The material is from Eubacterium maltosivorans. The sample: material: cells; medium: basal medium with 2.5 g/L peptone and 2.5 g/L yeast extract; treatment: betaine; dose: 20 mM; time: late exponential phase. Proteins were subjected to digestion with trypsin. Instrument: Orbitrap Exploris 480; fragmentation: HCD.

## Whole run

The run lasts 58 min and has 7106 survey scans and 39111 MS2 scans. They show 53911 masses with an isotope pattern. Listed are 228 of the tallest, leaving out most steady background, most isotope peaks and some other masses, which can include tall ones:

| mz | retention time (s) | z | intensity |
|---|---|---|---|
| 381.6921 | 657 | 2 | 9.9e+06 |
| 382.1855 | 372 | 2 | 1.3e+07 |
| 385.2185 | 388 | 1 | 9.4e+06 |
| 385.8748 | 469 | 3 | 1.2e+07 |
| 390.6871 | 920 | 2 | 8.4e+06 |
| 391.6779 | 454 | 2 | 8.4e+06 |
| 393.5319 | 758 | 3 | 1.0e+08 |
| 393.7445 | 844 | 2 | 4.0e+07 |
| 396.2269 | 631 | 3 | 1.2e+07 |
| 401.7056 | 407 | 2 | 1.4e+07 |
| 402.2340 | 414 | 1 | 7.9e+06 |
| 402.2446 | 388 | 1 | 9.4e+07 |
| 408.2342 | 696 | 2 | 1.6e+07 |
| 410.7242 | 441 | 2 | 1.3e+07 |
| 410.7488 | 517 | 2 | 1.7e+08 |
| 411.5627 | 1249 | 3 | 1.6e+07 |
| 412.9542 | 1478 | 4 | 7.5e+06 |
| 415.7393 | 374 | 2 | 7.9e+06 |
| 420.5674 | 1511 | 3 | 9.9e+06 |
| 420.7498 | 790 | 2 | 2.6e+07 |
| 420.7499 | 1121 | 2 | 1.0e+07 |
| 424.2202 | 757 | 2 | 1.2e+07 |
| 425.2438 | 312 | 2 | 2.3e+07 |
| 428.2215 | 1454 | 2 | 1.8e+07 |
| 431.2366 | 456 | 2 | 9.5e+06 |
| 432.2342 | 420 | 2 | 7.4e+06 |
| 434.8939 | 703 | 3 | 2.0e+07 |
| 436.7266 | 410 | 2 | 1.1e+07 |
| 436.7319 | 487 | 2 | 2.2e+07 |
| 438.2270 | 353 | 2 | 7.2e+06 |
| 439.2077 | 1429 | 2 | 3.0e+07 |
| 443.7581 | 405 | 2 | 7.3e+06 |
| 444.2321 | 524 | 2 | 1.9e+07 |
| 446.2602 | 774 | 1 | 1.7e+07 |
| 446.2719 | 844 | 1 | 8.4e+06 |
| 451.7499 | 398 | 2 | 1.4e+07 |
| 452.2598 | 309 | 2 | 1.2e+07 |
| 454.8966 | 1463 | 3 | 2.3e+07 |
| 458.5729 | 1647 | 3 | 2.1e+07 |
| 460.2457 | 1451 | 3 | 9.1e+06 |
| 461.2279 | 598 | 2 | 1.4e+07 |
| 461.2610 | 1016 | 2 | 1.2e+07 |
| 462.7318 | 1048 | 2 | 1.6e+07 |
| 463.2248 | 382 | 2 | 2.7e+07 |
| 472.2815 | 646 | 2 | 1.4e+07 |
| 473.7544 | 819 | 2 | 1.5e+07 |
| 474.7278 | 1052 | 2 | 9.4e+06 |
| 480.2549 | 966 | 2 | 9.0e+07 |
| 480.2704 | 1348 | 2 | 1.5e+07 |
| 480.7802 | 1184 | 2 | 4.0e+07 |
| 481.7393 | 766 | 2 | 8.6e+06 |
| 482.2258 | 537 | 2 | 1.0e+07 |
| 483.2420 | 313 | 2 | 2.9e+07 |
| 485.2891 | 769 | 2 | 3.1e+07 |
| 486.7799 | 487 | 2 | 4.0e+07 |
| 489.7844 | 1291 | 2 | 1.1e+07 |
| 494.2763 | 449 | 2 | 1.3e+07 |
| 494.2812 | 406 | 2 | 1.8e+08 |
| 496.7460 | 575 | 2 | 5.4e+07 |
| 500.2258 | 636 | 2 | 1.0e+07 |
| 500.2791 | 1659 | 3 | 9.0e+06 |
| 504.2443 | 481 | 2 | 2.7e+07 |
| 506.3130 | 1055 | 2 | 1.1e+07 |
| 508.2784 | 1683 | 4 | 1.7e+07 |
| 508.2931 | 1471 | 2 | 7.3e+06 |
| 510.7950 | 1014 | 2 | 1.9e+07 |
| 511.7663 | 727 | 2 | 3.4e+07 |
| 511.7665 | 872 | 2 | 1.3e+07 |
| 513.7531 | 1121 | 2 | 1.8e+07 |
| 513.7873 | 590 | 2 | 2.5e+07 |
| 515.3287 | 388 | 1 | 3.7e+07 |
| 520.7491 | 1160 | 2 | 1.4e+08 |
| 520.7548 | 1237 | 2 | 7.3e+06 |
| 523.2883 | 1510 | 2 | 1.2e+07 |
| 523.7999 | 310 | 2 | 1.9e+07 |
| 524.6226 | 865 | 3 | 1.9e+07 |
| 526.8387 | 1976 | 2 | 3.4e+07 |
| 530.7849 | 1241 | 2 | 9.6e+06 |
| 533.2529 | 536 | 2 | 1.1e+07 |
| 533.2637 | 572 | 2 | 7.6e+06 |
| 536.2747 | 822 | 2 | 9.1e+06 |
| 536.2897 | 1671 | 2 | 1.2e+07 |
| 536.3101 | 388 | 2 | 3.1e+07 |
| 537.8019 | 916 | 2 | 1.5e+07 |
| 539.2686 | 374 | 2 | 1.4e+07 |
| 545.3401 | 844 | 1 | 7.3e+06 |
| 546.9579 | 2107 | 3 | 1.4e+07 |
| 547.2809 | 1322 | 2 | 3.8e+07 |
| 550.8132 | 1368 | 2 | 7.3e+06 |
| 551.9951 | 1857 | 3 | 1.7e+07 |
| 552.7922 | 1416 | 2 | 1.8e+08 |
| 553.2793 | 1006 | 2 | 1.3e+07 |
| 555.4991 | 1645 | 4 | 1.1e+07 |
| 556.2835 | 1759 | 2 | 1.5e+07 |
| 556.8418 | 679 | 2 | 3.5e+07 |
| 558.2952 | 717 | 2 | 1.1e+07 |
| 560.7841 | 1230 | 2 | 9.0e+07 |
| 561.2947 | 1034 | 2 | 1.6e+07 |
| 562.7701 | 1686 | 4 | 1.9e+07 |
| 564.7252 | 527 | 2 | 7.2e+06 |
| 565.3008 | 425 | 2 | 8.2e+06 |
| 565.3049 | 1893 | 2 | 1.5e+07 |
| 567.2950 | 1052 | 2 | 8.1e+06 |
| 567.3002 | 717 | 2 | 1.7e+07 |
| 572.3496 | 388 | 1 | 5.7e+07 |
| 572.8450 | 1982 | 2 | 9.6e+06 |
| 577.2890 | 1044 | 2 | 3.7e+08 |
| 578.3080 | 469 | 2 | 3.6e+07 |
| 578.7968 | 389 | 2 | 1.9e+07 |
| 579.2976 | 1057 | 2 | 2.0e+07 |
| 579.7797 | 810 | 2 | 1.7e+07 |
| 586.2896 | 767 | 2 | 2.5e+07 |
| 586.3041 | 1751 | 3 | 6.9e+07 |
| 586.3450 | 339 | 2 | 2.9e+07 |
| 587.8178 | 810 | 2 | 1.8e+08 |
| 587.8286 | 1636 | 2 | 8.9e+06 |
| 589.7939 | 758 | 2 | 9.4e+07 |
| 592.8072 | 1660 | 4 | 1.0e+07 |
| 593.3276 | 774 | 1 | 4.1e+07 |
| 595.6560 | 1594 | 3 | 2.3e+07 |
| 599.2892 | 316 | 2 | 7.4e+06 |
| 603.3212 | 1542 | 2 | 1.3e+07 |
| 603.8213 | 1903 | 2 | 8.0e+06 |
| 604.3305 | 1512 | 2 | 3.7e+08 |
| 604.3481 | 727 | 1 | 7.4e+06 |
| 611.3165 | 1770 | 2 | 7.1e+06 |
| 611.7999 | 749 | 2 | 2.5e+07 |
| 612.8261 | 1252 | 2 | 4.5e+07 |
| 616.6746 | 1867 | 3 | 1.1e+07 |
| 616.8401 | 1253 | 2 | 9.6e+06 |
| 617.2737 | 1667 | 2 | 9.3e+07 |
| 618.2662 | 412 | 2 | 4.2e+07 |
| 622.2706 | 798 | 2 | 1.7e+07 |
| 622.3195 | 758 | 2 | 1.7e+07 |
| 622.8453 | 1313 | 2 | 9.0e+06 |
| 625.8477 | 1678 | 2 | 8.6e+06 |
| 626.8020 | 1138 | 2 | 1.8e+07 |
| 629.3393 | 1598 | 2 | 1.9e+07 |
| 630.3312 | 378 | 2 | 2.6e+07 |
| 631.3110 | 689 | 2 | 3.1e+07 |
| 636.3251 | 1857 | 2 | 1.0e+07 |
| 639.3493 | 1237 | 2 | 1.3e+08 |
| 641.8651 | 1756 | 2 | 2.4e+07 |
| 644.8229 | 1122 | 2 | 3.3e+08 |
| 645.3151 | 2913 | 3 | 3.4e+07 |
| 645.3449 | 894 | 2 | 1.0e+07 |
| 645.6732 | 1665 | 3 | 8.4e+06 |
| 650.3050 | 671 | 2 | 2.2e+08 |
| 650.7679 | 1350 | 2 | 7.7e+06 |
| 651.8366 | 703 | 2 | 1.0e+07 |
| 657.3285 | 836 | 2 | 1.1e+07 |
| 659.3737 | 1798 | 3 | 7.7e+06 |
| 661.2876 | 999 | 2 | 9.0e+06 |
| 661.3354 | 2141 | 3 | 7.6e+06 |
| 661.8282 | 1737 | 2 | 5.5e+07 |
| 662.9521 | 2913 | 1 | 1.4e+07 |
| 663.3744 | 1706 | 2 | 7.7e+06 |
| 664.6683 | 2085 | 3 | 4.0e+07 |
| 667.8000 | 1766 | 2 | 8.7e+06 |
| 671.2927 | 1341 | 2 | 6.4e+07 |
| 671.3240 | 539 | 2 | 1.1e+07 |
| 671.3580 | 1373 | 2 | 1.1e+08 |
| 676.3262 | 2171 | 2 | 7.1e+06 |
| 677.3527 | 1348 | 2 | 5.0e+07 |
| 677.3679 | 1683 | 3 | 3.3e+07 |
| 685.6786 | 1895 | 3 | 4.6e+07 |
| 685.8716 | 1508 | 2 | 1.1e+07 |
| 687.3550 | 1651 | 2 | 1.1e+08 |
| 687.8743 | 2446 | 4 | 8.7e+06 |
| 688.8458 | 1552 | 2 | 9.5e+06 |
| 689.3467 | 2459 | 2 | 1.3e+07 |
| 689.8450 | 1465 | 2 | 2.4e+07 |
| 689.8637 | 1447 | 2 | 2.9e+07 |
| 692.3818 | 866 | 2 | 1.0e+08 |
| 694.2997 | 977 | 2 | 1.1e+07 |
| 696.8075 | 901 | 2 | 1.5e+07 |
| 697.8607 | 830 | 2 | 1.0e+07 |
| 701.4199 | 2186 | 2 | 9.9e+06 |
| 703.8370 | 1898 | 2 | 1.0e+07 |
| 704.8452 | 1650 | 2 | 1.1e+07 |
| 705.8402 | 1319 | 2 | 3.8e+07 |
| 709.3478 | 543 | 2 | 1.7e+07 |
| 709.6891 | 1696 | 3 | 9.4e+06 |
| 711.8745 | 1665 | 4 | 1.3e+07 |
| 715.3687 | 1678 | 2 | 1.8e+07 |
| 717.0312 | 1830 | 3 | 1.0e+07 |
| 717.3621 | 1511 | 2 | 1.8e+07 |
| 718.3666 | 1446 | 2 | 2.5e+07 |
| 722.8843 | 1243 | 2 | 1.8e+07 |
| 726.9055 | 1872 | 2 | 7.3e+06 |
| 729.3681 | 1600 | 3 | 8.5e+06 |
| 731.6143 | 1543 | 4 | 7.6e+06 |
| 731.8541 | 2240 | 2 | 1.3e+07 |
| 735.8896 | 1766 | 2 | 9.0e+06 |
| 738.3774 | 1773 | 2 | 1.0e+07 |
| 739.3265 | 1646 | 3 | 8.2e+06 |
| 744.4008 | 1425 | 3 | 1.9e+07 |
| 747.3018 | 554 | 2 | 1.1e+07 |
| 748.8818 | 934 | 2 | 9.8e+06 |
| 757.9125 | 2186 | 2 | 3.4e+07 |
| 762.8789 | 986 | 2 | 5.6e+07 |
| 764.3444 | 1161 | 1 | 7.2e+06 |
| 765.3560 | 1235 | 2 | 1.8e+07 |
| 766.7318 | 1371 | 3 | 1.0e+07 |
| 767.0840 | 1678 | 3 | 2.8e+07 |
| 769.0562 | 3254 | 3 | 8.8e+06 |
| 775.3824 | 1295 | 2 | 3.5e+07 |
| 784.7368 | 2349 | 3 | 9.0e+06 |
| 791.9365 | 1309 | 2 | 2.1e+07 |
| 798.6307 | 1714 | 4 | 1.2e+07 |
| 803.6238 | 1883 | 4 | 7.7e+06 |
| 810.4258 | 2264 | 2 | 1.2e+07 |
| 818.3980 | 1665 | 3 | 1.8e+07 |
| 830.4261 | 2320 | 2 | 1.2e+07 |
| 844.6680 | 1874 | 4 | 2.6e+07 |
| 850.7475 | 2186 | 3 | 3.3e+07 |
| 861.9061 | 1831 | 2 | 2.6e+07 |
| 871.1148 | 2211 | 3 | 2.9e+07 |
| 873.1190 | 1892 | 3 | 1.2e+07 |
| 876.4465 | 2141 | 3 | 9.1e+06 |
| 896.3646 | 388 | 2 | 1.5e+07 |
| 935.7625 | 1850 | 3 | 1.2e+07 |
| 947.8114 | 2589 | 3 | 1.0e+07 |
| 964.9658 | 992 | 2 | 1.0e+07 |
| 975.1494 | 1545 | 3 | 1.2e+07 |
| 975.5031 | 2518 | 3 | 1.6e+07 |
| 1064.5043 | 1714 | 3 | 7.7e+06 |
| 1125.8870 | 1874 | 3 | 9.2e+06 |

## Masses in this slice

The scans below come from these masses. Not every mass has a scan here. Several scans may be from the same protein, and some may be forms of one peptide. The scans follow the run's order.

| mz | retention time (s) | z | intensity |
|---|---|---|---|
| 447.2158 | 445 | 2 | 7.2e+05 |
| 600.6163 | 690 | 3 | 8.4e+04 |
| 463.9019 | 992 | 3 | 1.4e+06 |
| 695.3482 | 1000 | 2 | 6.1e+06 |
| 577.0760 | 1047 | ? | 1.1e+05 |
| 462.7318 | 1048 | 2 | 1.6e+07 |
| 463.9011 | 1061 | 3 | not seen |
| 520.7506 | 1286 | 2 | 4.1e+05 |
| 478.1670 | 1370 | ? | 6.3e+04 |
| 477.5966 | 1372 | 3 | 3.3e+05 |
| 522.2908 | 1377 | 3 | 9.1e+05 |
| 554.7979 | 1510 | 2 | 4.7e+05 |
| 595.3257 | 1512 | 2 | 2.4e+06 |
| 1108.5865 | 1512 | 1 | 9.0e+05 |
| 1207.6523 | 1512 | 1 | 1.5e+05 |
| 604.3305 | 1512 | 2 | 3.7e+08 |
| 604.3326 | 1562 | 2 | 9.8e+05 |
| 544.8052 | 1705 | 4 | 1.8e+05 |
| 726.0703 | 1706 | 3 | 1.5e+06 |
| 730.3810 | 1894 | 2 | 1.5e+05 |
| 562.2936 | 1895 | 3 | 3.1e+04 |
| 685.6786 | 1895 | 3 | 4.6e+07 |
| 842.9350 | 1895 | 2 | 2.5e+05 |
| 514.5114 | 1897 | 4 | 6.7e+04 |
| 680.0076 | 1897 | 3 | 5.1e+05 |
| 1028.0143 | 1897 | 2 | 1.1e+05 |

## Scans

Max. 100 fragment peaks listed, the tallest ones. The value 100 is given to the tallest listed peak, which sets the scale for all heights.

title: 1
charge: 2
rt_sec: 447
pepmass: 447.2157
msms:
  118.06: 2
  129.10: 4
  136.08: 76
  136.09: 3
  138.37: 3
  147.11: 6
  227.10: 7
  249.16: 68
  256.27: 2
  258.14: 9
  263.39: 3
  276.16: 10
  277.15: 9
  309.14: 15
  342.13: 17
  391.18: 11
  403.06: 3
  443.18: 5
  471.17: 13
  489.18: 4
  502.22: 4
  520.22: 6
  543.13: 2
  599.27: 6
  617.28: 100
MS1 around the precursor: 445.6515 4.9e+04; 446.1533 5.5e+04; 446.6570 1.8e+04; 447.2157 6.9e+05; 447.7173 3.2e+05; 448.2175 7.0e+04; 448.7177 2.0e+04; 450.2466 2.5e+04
Annotation:
129.10 y1-H2O
136.08 imm(Y)
147.11 y1
227.10 int PE
249.16 a2
258.14 y2-H2O
276.16 y2
277.15 b2
309.14 y5++
342.13 int PED
391.18 y3
471.17 int PEDE
502.22 y4-H2O
520.22 y4
599.27 y5-H2O
617.28 y5
Putative peptide: YLPEDEK
Reliability: firm
Lower-ranked matches: -
From: Trimethylamine methyltransferase (CPZ25_013865, A0A4P9C9U6)

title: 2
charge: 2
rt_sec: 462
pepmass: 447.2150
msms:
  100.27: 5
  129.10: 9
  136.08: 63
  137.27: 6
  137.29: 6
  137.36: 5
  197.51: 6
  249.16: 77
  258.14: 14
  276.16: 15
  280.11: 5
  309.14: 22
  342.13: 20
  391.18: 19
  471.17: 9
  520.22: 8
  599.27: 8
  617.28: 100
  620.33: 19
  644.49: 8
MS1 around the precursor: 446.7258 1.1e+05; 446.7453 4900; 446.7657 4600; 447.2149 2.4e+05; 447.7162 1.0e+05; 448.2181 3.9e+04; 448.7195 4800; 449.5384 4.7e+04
Same precursor as scan 1 and at about the same time. The peaks in common include scan 1's y2, y3, y4, y5 and y5++.
Annotation:
129.10 y1-H2O
136.08 imm(Y)
249.16 a2
258.14 y2-H2O
276.16 y2
309.14 y5++
342.13 int PED
391.18 y3
471.17 int PEDE
520.22 y4
599.27 y5-H2O
617.28 y5
Putative peptide: YLPEDEK
Reliability: firm
Lower-ranked matches: -
From: Trimethylamine methyltransferase (CPZ25_013865, A0A4P9C9U6)

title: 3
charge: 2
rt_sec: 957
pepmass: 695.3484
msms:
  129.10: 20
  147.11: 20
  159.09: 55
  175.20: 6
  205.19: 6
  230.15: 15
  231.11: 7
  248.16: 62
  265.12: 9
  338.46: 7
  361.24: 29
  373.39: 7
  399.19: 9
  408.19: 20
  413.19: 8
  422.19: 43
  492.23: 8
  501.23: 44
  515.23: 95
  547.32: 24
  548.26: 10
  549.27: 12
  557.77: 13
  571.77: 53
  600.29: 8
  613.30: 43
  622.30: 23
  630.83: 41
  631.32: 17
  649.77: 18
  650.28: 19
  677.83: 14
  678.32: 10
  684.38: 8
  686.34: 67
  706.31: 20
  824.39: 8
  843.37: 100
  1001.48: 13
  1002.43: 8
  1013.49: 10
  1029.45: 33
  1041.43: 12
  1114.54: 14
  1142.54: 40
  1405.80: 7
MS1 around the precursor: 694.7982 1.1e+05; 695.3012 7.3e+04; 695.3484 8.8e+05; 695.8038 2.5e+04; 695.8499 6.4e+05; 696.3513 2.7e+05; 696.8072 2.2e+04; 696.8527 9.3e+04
Annotation:
129.10 y1-H2O
147.11 y1
159.09 imm(W)
230.15 y2-H2O
248.16 y2
265.12 a2
361.24 y3
413.19 b6-H2O++
422.19 b6++
515.23 b7++
547.32 y4
571.77 b8++
613.30 b9-H2O++
622.30 b9++
630.83 y9++
678.32 a5
684.38 y5
686.34 prec-H2O++
706.31 b5
843.37 b6
1029.45 b7
1114.54 a8
1142.54 b8
Putative peptide: EYRQEHWLTK
Reliability: firm
Lower-ranked matches: -
From: Trimethylamine methyltransferase (CPZ25_013865, A0A4P9C9U6)

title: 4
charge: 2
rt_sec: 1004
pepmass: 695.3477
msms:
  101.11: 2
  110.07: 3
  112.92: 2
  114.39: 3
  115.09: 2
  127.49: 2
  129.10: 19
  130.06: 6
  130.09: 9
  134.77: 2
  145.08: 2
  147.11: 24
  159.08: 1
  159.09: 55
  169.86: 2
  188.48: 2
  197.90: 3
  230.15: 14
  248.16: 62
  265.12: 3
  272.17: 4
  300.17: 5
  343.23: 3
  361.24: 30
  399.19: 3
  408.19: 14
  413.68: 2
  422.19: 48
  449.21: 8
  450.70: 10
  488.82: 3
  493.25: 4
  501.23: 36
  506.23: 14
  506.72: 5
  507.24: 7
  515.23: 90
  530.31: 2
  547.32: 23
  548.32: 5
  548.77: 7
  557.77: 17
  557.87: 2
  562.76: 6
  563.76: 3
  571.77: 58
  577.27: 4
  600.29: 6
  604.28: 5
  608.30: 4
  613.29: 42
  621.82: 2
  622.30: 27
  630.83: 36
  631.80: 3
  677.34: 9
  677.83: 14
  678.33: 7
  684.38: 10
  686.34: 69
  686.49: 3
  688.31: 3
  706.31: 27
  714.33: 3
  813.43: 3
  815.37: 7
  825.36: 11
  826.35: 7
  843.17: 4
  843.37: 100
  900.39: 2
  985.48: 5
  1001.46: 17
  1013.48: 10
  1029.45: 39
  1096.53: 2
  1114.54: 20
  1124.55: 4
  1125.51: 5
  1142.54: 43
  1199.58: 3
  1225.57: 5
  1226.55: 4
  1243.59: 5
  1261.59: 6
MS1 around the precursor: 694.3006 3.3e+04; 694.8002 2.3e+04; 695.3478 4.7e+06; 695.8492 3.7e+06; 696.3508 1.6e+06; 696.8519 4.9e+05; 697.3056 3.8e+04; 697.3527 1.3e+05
Same precursor as scan 3. The peaks in common include that scan's b8++, b9++, y1, y2, y3, y4, y5 and y9++.
Annotation:
101.11 imm(K)
110.07 imm(H)
129.10 y1-H2O
130.09 y1-NH3
147.11 y1
159.09 imm(W)
230.15 y2-H2O
248.16 y2
265.12 a2
300.17 int WL
343.23 y3-H2O
361.24 y3
422.19 b6++
449.21 b3
506.23 b7-H2O++
506.72 b7-NH3++
515.23 b7++
547.32 y4
562.76 b8-H2O++
571.77 b8++
577.27 b4
613.29 b9-H2O++
621.82 y9-H2O++
622.30 b9++
630.83 y9++
684.38 y5
686.34 prec-H2O++
688.31 b5-H2O
706.31 b5
815.37 a6
825.36 b6-H2O
826.35 b6-NH3
843.37 b6
1001.46 a7
1029.45 b7
1114.54 a8
1125.51 b8-NH3
1142.54 b8
1225.57 b9-H2O
1226.55 b9-NH3
1243.59 b9
Putative peptide: EYRQEHWLTK
Reliability: firm
Lower-ranked matches: -
From: Trimethylamine methyltransferase (CPZ25_013865, A0A4P9C9U6)

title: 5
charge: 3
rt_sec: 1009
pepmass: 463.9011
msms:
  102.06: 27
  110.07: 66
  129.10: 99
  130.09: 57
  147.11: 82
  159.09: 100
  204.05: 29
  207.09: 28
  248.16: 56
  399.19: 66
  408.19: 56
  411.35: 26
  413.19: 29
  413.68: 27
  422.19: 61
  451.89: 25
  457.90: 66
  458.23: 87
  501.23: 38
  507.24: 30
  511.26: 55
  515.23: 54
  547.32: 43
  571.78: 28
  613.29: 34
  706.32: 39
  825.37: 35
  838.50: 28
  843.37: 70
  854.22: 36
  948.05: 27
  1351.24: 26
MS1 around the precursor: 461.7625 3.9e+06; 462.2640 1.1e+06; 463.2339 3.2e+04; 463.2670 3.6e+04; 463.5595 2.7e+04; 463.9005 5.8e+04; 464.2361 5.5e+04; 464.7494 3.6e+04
The same neutral mass as scan 4, in a different charge state and at about the same time. Recurring here: scan 4's b5, b6, b6++, b7++, b8++, y1, y2 and y4.
Annotation:
102.06 a1
110.07 imm(H)
129.10 y1-H2O
130.09 y1-NH3
147.11 y1
159.09 imm(W)
248.16 y2
413.19 b6-H2O++
413.68 b6-NH3++
422.19 b6++
457.90 prec-H2O+++
458.23 prec-H2O+++ iso1
515.23 b7++
547.32 y4
571.78 b8++
613.29 b9-H2O++
706.32 b5
825.37 b6-H2O
843.37 b6
Putative peptide: EYRQEHWLTK
Reliability: firm
Lower-ranked matches: -
From: Trimethylamine methyltransferase (CPZ25_013865, A0A4P9C9U6)

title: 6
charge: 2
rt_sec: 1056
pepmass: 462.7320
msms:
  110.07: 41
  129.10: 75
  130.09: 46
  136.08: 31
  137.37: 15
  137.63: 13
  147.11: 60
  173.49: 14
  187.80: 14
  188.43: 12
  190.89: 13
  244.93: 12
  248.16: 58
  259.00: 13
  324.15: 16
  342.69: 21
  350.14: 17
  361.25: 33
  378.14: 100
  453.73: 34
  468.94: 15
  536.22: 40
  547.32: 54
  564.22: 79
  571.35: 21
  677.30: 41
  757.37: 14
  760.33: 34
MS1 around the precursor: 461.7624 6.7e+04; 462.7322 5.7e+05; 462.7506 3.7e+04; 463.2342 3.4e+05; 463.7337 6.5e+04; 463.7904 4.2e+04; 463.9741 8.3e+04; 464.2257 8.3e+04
Against scan 4, the neutral mass is about 465.23 Da lighter. Shared peaks include that scan's y1, y2, y3 and y4. Shifted by that mass: that scan's b6 to 378.14 (b3 here), b7 to 564.22 (b4 here), b8 to 677.30 (b5 here).
Annotation:
110.07 imm(H)
129.10 y1-H2O
130.09 y1-NH3
147.11 y1
248.16 y2
324.15 int HW
342.69 y5++
350.14 a3
361.25 y3
378.14 b3
453.73 prec-H2O++
536.22 a4
547.32 y4
564.22 b4
677.30 b5
760.33 b6-H2O
Putative peptide: [-17.0265]-QEHWLTK
Reliability: good
Lower-ranked matches: -
From: Trimethylamine methyltransferase (CPZ25_013865, A0A4P9C9U6)

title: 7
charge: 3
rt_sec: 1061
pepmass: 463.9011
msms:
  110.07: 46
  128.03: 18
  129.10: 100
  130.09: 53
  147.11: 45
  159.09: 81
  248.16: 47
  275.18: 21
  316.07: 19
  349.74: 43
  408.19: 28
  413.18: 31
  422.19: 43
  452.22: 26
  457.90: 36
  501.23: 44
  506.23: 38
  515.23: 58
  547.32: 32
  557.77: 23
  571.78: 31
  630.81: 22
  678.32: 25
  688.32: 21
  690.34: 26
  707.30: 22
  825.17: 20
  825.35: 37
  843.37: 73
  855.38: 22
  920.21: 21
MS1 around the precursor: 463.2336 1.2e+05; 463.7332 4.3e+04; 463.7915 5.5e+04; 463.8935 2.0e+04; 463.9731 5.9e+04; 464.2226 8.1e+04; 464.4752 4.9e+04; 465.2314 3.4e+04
The same precursor as scan 5. Recurring here: scan 5's b6, b6++, b7++, b8++, y1, y2 and y4.
Annotation:
110.07 imm(H)
129.10 y1-H2O
130.09 y1-NH3
147.11 y1
159.09 imm(W)
248.16 y2
413.18 b6-H2O++
422.19 b6++
457.90 prec-H2O+++
506.23 b7-H2O++
515.23 b7++
547.32 y4
571.78 b8++
843.37 b6
Putative peptide: EYRQEHWLTK
Reliability: good
Lower-ranked matches: -
From: Trimethylamine methyltransferase (CPZ25_013865, A0A4P9C9U6)

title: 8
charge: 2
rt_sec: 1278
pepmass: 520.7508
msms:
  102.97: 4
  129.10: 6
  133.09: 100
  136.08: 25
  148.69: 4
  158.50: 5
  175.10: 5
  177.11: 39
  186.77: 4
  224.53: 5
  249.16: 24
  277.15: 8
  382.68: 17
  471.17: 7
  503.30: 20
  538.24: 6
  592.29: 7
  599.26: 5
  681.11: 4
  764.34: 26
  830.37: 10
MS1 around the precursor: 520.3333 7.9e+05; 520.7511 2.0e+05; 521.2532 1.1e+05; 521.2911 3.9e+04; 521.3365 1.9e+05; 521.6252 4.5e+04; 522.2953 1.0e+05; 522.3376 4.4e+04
Compared with scan 1, the neutral mass is about 147.07 Da heavier. The peaks in common include that scan's b2. Shifted by that mass, divided by the ion's charge: scan 1's y3 to 538.24 (y4 here), y5 to 764.34 (y6 here), y5++ to 382.68 (y6++ here).
Annotation:
136.08 imm(Y)
249.16 a2
277.15 b2
382.68 y6++
471.17 int PEDE
538.24 y4
764.34 y6
Putative peptide: YLPEDEKF
Reliability: good
Lower-ranked matches: -
From: Trimethylamine methyltransferase (CPZ25_013865, A0A4P9C9U6)

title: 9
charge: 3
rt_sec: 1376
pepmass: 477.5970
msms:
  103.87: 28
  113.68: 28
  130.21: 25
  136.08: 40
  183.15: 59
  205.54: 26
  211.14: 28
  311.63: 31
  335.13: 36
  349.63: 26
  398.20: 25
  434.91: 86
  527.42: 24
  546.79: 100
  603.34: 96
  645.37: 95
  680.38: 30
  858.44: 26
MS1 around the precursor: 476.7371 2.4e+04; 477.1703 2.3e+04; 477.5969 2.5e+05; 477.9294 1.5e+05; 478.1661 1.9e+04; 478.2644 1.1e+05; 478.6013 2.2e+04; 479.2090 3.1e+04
Annotation:
136.08 imm(Y)
183.15 int PL-CO
211.14 int PL
335.13 int GNY
434.91 y12+++
546.79 y10++
603.34 y11++
645.37 y6
680.38 y13++
Putative peptide: AGPLGNYLSGRTPK
Reliability: good
Lower-ranked matches: -
From: Trimethylamine methyltransferase (CPZ25_013865, A0A4P9C9U6)

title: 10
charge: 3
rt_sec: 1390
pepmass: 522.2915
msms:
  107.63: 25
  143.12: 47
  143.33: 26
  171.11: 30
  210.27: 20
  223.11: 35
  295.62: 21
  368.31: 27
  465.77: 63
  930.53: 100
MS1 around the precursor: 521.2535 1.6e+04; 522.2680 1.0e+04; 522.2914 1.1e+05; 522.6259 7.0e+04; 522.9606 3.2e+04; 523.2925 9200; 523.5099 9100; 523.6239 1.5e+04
Annotation:
143.12 a2
171.11 b2
465.77 y8++
930.53 y8
Putative peptide: VASYTLPDLTKTQK
Reliability: tentative
Lower-ranked matches: -
From: Trimethylamine methyltransferase (CPZ25_013865, A0A4P9C9U6), if the peptide is right

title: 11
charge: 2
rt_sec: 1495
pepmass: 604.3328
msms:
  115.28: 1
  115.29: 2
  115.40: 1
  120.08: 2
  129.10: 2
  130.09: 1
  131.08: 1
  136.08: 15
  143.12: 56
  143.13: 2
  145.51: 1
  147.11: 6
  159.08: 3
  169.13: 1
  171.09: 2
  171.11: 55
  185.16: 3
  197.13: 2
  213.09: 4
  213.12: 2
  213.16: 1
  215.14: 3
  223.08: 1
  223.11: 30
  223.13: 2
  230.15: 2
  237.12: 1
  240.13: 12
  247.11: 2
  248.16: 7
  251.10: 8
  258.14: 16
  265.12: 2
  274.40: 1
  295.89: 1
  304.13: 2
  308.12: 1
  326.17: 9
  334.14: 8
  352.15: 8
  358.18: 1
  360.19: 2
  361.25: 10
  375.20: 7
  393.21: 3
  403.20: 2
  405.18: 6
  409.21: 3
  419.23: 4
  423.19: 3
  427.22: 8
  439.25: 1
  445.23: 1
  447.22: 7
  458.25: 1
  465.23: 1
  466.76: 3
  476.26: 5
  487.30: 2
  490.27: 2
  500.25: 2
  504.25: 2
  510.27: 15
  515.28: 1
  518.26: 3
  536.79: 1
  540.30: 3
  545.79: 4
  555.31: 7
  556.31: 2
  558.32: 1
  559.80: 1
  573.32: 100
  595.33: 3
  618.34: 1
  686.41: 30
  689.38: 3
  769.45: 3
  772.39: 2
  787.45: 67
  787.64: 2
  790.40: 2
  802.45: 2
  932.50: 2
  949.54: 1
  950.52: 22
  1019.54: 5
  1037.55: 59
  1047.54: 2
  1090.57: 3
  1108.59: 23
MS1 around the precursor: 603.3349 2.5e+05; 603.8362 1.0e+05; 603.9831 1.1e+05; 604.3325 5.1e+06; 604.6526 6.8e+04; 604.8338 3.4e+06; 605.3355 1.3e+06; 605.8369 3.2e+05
Annotation:
129.10 y1-H2O
130.09 y1-NH3
131.08 int AS-CO
136.08 imm(Y)
143.12 a2
147.11 y1
159.08 int AS
171.11 b2
197.13 int TL-H2O
213.09 int PD
215.14 int TL
223.11 int SY-CO
230.15 a3
237.12 int YT-CO
240.13 b3-H2O
247.11 int YT-H2O
248.16 y2
251.10 int SY
258.14 b3
265.12 int YT
326.17 int LPD
334.14 int SYT-H2O
352.15 int SYT
361.25 y3
403.20 b4-H2O
423.19 int ASYT
427.22 int TLPD
439.25 int LPDL
465.23 int SYTL
466.76 y8-H2O++
504.25 b5-H2O
510.27 y9-H2O++
545.79 y10-H2O++
555.31 y5-H2O
573.32 y5
595.33 prec-H2O++
686.41 y6
769.45 y7-H2O
787.45 y7
932.50 y8-H2O
950.52 y8
1019.54 y9-H2O
1037.55 y9
1090.57 y10-H2O
1108.59 y10
Putative peptide: VASYTLPDLTK
Reliability: firm
Lower-ranked matches: -
From: Trimethylamine methyltransferase (CPZ25_013865, A0A4P9C9U6)

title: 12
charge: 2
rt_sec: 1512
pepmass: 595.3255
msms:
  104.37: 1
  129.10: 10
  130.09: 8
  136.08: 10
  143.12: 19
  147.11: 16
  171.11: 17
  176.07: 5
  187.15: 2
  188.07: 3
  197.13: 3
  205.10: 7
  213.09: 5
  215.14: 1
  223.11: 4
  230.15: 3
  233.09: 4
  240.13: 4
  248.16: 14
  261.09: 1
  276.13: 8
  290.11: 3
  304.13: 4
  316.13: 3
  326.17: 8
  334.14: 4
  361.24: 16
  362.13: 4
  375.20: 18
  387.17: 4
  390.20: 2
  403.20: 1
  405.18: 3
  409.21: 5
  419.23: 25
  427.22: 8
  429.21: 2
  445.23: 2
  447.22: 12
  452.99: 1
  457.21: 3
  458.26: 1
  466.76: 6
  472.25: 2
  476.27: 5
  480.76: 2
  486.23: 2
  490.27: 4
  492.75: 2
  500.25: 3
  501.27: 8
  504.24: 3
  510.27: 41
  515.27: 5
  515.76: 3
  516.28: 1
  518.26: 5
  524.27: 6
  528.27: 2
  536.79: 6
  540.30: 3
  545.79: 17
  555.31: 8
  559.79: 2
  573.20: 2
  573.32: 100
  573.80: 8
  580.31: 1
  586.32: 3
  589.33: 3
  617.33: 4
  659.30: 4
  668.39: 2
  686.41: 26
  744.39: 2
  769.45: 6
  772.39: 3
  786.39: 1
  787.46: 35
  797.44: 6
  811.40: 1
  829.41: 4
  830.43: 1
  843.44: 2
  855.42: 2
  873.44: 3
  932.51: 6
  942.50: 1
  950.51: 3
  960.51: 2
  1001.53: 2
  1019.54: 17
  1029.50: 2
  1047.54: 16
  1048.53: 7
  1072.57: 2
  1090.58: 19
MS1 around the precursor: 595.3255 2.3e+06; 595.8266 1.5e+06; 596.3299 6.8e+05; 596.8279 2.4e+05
Against scan 11, this peptide measures about 18.01 Da lighter. The peaks in common include that scan's b2, y1, y2, y3, y5, y6, y7 and y8. Shifted by that mass: scan 11's b3 to 240.13, y9 to 1019.54, y10 to 1090.58.
Annotation:
129.10 y1-H2O
130.09 y1-NH3
136.08 imm(Y)
143.12 a2
147.11 y1
171.11 b2
187.15 int TL-CO
197.13 int TL-H2O
205.10 int S[-18.0106]Y-CO
213.09 int PD
215.14 int TL
230.15 y2-H2O
233.09 int S[-18.0106]Y
240.13 b3
248.16 y2
304.13 int AS[-18.0106]Y
316.13 int S[-18.0106]YT-H2O
326.17 int LPD
334.14 int S[-18.0106]YT
361.24 y3
375.20 a4
403.20 b4
405.18 int AS[-18.0106]YT
427.22 int TLPD
447.22 int S[-18.0106]YTL
458.26 y4-H2O
466.76 y8-H2O++
476.27 y4
486.23 b5-H2O
501.27 y9-H2O++
504.24 b5
510.27 y9++
536.79 y10-H2O++
545.79 y10++
555.31 y5-H2O
573.32 y5
586.32 prec-H2O++
589.33 a6
617.33 b6
668.39 y6-H2O
686.41 y6
769.45 y7-H2O
787.46 y7
811.40 b8-H2O
829.41 b8
932.51 y8-H2O
942.50 b9
950.51 y8
1001.53 y9-H2O
1019.54 y9
1072.57 y10-H2O
1090.58 y10
Putative peptide: VAS[-18.0106]YTLPDLTK
Reliability: fair
Lower-ranked matches: VASYT[-18.0106]LPDLTK [speculative]
From: Trimethylamine methyltransferase (CPZ25_013865, A0A4P9C9U6)

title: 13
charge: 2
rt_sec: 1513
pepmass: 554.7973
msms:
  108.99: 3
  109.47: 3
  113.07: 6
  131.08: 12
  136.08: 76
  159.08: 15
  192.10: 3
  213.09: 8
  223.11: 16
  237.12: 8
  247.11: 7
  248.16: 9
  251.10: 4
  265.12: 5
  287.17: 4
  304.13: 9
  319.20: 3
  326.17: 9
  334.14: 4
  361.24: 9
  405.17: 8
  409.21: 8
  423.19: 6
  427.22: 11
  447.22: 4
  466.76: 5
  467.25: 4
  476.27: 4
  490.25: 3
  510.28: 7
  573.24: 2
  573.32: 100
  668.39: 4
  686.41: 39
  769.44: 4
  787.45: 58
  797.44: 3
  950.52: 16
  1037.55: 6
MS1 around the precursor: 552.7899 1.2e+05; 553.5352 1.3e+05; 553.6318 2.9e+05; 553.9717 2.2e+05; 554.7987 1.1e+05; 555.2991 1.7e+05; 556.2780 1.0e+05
Against scan 11, this peptide measures about 99.07 Da lighter. The two peak together, so the shorter may have broken off the longer in the ion source. Recurring here: scan 11's y2, y3, y5, y6, y7, y8 and y9. Shifted by that mass: that scan's b3 to 159.08 (b2 here).
Annotation:
131.08 a2
136.08 imm(Y)
159.08 b2
213.09 int PD
223.11 int SY-CO
237.12 int YT-CO
247.11 int YT-H2O
248.16 y2
251.10 int SY
265.12 int YT
287.17 y5++
304.13 b3-H2O
326.17 int LPD
361.24 y3
405.17 b4-H2O
423.19 b4
427.22 int TLPD
466.76 y8-H2O++
467.25 y8-NH3++
476.27 y4
510.28 y9-H2O++
573.32 y5
668.39 y6-H2O
686.41 y6
769.44 y7-H2O
787.45 y7
950.52 y8
1037.55 y9
Putative peptide: ASYTLPDLTK
Reliability: firm
Lower-ranked matches: -
From: Trimethylamine methyltransferase (CPZ25_013865, A0A4P9C9U6)

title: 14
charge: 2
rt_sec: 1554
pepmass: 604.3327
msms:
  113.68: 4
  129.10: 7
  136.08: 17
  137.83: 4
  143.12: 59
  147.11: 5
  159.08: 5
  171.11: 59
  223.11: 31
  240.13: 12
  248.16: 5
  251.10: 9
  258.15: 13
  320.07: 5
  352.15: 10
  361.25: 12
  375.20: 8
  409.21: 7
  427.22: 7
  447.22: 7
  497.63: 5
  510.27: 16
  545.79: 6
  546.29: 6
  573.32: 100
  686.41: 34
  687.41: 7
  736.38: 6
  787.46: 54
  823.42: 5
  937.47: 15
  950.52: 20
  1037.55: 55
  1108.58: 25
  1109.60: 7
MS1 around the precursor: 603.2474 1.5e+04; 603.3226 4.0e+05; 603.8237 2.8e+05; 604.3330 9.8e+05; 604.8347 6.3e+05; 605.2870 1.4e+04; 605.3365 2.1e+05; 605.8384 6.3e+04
Same precursor as scan 11. The peaks in common include scan 11's y2, y3, y5, y6, y7, y8, y9 and y10.
Annotation:
129.10 y1-H2O
136.08 imm(Y)
143.12 a2
147.11 y1
159.08 int AS
171.11 b2
223.11 int SY-CO
240.13 b3-H2O
248.16 y2
251.10 int SY
258.15 b3
352.15 int SYT
361.25 y3
510.27 y9-H2O++
545.79 y10-H2O++
546.29 y10-NH3++
573.32 y5
686.41 y6
787.46 y7
950.52 y8
1037.55 y9
1108.58 y10
Putative peptide: VASYTLPDLTK
Reliability: firm
Lower-ranked matches: -
From: Trimethylamine methyltransferase (CPZ25_013865, A0A4P9C9U6)

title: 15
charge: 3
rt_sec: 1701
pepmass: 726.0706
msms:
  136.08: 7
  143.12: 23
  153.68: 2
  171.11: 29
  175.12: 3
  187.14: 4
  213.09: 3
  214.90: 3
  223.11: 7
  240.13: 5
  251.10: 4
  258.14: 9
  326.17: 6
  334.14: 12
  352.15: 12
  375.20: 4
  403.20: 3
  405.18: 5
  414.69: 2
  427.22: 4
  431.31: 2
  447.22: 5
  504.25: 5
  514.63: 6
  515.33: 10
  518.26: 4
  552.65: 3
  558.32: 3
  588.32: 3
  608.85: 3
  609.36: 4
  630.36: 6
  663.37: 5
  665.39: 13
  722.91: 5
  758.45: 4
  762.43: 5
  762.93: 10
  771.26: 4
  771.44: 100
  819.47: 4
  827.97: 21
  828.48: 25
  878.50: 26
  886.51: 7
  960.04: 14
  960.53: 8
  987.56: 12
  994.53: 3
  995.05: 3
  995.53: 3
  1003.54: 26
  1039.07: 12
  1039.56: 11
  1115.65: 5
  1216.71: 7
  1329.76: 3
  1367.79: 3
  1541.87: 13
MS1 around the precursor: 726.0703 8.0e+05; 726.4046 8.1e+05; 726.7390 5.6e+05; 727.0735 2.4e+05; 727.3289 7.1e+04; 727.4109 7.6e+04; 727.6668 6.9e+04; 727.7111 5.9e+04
Against scan 11, this peptide measures about 968.54 Da heavier. The peaks in common include that scan's b2 and b3. Shifted by that mass: that scan's y1 to 1115.65 (y9 here), y2 to 1216.71 (y10 here), y3 to 1329.76 (y11 here), y5 to 1541.87 (y13 here).
Annotation:
136.08 imm(Y)
143.12 a2
171.11 b2
175.12 y1
213.09 int PD
223.11 int SY-CO
240.13 b3-H2O
251.10 int SY
258.14 b3
326.17 int LPD
334.14 int SYT-H2O
352.15 int SYT
403.20 b4-H2O
427.22 int TLPD
504.25 b5-H2O
515.33 y4
558.32 y9++
608.85 y10++
630.36 y5
665.39 y11++
722.91 y12++
758.45 y6
762.43 y13-H2O++
762.93 y13-NH3++
771.44 y13++
819.47 y14-NH3++
827.97 y14++
828.48 y14++ iso1
878.50 y15++
886.51 y7
960.04 y16++
987.56 y8
994.53 y17-H2O++
995.05 y17-NH3++
1003.54 y17++
1039.07 y18++
1115.65 y9
1216.71 y10
1329.76 y11
1541.87 y13
Putative peptide: VASYTLPDLTKTQKDILNR
Reliability: firm
Lower-ranked matches: -
From: Trimethylamine methyltransferase (CPZ25_013865, A0A4P9C9U6)

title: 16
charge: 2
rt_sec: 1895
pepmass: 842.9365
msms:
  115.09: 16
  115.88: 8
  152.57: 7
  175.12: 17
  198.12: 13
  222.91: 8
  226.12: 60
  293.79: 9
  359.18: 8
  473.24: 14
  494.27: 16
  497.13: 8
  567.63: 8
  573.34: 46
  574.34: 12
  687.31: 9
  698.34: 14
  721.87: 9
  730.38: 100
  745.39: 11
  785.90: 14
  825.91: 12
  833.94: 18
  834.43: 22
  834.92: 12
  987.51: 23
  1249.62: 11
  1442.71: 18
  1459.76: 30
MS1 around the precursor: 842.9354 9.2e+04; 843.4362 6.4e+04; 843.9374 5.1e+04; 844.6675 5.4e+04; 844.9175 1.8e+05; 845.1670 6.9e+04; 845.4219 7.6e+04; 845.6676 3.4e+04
Annotation:
175.12 y1
198.12 a2
226.12 b2
473.24 int PIFD
494.27 y8++
573.34 y4
698.34 b6
721.87 y12-NH3++
730.38 y12++
745.39 y6
785.90 y13-NH3++
833.94 prec-H2O++
834.43 prec-NH3++
987.51 y8
1249.62 y10
1442.71 y12-NH3
1459.76 y12
Putative peptide: PQPIFDEIGDLRER
Reliability: good
Lower-ranked matches: -
From: Trimethylamine methyltransferase (CPZ25_013865, A0A4P9C9U6)

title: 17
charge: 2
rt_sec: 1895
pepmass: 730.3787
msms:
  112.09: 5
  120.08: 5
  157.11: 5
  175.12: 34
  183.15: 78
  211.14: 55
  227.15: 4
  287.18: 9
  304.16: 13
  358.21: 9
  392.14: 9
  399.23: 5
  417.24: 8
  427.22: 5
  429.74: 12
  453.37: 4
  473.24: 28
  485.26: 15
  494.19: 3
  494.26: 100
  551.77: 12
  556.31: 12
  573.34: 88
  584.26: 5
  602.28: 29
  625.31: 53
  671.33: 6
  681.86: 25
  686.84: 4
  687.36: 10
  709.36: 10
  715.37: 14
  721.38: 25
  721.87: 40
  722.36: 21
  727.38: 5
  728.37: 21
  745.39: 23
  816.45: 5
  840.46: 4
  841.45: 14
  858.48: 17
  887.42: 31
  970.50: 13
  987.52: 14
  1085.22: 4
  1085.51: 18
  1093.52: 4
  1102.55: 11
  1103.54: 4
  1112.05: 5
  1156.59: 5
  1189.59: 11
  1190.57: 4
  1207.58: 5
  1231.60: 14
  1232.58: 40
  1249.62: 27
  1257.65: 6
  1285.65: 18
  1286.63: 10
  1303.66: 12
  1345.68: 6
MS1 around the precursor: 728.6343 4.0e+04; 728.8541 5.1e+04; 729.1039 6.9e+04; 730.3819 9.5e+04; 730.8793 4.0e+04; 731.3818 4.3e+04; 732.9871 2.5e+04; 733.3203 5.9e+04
Against scan 16, the neutral mass is about 225.12 Da lighter. The two peak together, so the shorter may have broken off the longer in the ion source. Recurring here: scan 16's y1, y4, y6, y8, y8++ and y10. Shifted by that mass: that scan's b6 to 473.24 (b4 here).
Annotation:
112.09 imm(R-NH3)
120.08 imm(F)
157.11 y1-H2O
175.12 y1
183.15 a2
211.14 b2
304.16 y2
358.21 b3
392.14 int FDE
399.23 int LRE
429.74 y7++
473.24 b4
485.26 y8-H2O++
494.26 y8++
551.77 y9++
556.31 y4-NH3
573.34 y4
584.26 b5-H2O
602.28 b5
625.31 y10++
681.86 y11++
715.37 b6
721.38 prec-H2O++
721.87 prec-NH3++
727.38 y6-H2O
728.37 y6-NH3
745.39 y6
840.46 y7-H2O
841.45 y7-NH3
858.48 y7
887.42 b8
970.50 y8-NH3
987.52 y8
1085.51 y9-NH3
1102.55 y9
1156.59 b10
1231.60 y10-H2O
1232.58 y10-NH3
1249.62 y10
1285.65 b11
1345.68 y11-NH3
Putative peptide: PIFDEIGDLRER
Reliability: firm
Lower-ranked matches: -
From: Trimethylamine methyltransferase (CPZ25_013865, A0A4P9C9U6)

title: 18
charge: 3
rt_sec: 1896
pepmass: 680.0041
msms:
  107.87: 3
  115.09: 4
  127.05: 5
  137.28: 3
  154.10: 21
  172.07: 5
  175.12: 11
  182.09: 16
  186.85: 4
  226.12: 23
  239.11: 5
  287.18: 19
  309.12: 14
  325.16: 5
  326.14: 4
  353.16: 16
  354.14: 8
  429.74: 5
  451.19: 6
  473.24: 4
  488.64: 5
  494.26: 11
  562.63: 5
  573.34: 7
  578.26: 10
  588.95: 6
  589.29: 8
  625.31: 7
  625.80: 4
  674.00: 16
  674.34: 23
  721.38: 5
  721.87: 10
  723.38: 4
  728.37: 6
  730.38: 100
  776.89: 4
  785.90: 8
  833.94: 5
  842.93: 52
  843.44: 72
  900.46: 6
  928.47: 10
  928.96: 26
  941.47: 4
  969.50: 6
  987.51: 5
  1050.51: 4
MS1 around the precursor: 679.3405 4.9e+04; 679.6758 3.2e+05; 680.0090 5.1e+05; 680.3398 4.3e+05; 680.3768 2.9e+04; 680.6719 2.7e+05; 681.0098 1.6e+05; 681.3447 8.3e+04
Relative to scan 16, the neutral mass is about 353.13 Da heavier. The peaks in common include that scan's y1, y4, y8, y8++ and y12++.
Annotation:
172.07 int GN
175.12 y1
226.12 int PQ
287.18 y4++
326.14 a4
354.14 b4
429.74 y7++
451.19 b5
473.24 int PIFD
494.26 y8++
573.34 y4
625.31 y10++
674.00 prec-H2O+++
674.34 prec-NH3+++
721.38 y12-H2O++
721.87 y12-NH3++
728.37 y6-NH3
730.38 y12++
785.90 y13-NH3++
833.94 y14-H2O++
842.93 y14++
843.44 y14++ iso1
928.47 y16++
969.50 y8-H2O
987.51 y8
Putative peptide: [-17.0265]-QAGNPQPIFDEIGDLRER
Reliability: firm
Lower-ranked matches: -
From: Trimethylamine methyltransferase (CPZ25_013865, A0A4P9C9U6)

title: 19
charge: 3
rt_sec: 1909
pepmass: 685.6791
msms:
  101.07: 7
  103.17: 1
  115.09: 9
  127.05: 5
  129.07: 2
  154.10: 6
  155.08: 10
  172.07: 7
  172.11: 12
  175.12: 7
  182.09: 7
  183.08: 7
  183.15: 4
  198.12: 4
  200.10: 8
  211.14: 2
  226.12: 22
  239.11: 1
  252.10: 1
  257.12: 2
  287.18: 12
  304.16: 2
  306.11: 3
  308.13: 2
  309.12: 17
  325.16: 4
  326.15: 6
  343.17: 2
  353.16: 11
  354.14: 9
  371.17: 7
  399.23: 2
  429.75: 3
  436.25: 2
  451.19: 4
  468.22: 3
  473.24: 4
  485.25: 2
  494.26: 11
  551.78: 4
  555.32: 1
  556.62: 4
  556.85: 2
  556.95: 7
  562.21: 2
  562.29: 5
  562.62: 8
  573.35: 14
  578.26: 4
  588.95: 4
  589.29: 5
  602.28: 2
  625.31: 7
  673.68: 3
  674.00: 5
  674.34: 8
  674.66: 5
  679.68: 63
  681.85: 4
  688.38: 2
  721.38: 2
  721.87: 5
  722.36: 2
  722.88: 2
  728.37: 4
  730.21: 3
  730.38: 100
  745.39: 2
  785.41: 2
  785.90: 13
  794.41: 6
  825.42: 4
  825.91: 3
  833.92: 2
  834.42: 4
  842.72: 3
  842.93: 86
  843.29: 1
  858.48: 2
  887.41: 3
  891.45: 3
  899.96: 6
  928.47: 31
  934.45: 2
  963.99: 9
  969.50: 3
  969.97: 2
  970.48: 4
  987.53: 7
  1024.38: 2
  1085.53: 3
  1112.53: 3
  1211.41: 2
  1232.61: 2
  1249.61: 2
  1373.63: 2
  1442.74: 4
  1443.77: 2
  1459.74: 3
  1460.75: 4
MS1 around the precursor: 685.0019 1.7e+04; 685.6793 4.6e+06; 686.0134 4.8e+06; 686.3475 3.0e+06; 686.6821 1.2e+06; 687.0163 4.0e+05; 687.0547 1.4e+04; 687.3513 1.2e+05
Compared with scan 18, the neutral mass is about 17.02 Da heavier. Shared peaks include that scan's y4++, y7++, y8, y8++, y10++, y12++, y14++ and y16++. Shifted by that mass: that scan's b4 to 371.17, b5 to 468.22.
Annotation:
101.07 a1
129.07 int AG
172.07 int GN
172.11 a2
175.12 y1
182.09 b2-H2O
183.08 b2-NH3
183.15 int PI-CO
198.12 int PQ-CO
200.10 b2
211.14 int PI
226.12 int PQ
239.11 b3-H2O
257.12 b3
287.18 y4++
304.16 y2
343.17 a4
353.16 b4-H2O
354.14 b4-NH3
371.17 b4
429.75 y7++
436.25 int PQPI
451.19 b5-NH3
468.22 b5
473.24 int PIFD
494.26 y8++
551.78 y9++
573.35 y4
578.26 b6-H2O
602.28 int PIFDE
625.31 y10++
679.68 prec-H2O+++
681.85 y11++
688.38 y5
721.38 y12-H2O++
721.87 y12-NH3++
728.37 y6-NH3
730.38 y12++
745.39 y6
785.41 y13-H2O++
785.90 y13-NH3++
794.41 y13++
833.92 y14-H2O++
834.42 y14-NH3++
842.93 y14++
858.48 y7
891.45 y15-NH3++
899.96 y15++
928.47 y16++
963.99 y17++
970.48 y8-NH3
987.53 y8
1085.53 y9-NH3
1249.61 y10
1442.74 y12-NH3
1459.74 y12
1460.75 y12 iso1
Putative peptide: QAGNPQPIFDEIGDLRER
Reliability: firm
Lower-ranked matches: -
From: Trimethylamine methyltransferase (CPZ25_013865, A0A4P9C9U6)

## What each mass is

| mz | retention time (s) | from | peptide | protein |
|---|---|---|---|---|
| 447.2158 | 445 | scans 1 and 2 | YLPEDEK | Trimethylamine methyltransferase (A0A4P9C9U6) |
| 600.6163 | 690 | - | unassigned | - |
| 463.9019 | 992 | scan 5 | EYRQEHWLTK | Trimethylamine methyltransferase (A0A4P9C9U6) |
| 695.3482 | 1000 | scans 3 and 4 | EYRQEHWLTK | Trimethylamine methyltransferase (A0A4P9C9U6) |
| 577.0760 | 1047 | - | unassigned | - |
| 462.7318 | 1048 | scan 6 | [-17.0265]-QEHWLTK | Trimethylamine methyltransferase (A0A4P9C9U6) |
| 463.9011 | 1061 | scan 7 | EYRQEHWLTK | Trimethylamine methyltransferase (A0A4P9C9U6) |
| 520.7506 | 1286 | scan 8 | YLPEDEKF | Trimethylamine methyltransferase (A0A4P9C9U6) |
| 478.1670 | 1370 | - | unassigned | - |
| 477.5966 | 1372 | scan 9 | AGPLGNYLSGRTPK | Trimethylamine methyltransferase (A0A4P9C9U6) |
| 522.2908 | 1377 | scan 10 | VASYTLPDLTKTQK (uncertain) | Trimethylamine methyltransferase (A0A4P9C9U6), if the peptide is right |
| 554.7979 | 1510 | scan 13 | ASYTLPDLTK | Trimethylamine methyltransferase (A0A4P9C9U6) |
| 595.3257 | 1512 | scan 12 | VAS[-18.0106]YTLPDLTK (site uncertain) | Trimethylamine methyltransferase (A0A4P9C9U6) |
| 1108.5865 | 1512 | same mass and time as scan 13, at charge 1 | ASYTLPDLTK | Trimethylamine methyltransferase (A0A4P9C9U6) |
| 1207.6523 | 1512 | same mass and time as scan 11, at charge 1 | VASYTLPDLTK | Trimethylamine methyltransferase (A0A4P9C9U6) |
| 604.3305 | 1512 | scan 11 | VASYTLPDLTK | Trimethylamine methyltransferase (A0A4P9C9U6) |
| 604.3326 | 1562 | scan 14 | VASYTLPDLTK | Trimethylamine methyltransferase (A0A4P9C9U6) |
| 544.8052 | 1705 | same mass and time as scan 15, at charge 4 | VASYTLPDLTKTQKDILNR | Trimethylamine methyltransferase (A0A4P9C9U6) |
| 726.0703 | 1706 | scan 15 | VASYTLPDLTKTQKDILNR | Trimethylamine methyltransferase (A0A4P9C9U6) |
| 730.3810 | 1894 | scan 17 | PIFDEIGDLRER | Trimethylamine methyltransferase (A0A4P9C9U6) |
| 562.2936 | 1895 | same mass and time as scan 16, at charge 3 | PQPIFDEIGDLRER | Trimethylamine methyltransferase (A0A4P9C9U6) |
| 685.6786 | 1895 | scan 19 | QAGNPQPIFDEIGDLRER | Trimethylamine methyltransferase (A0A4P9C9U6) |
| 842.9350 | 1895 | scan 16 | PQPIFDEIGDLRER | Trimethylamine methyltransferase (A0A4P9C9U6) |
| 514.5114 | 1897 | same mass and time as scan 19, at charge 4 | QAGNPQPIFDEIGDLRER | Trimethylamine methyltransferase (A0A4P9C9U6) |
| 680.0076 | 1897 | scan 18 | [-17.0265]-QAGNPQPIFDEIGDLRER | Trimethylamine methyltransferase (A0A4P9C9U6) |
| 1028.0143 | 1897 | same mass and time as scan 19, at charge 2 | QAGNPQPIFDEIGDLRER | Trimethylamine methyltransferase (A0A4P9C9U6) |

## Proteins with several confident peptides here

- Scans 1, 2, 3, 4, 5, 6, 7, 8, 9, 11, 12, 13, 14, 15, 16, 17, 18 and 19: 11 peptides of Trimethylamine methyltransferase (CPZ25_013865, A0A4P9C9U6). These scans cover residues 405-428, 433-450 and 459-485 of its 485 residues. Scan 10 may belong here too.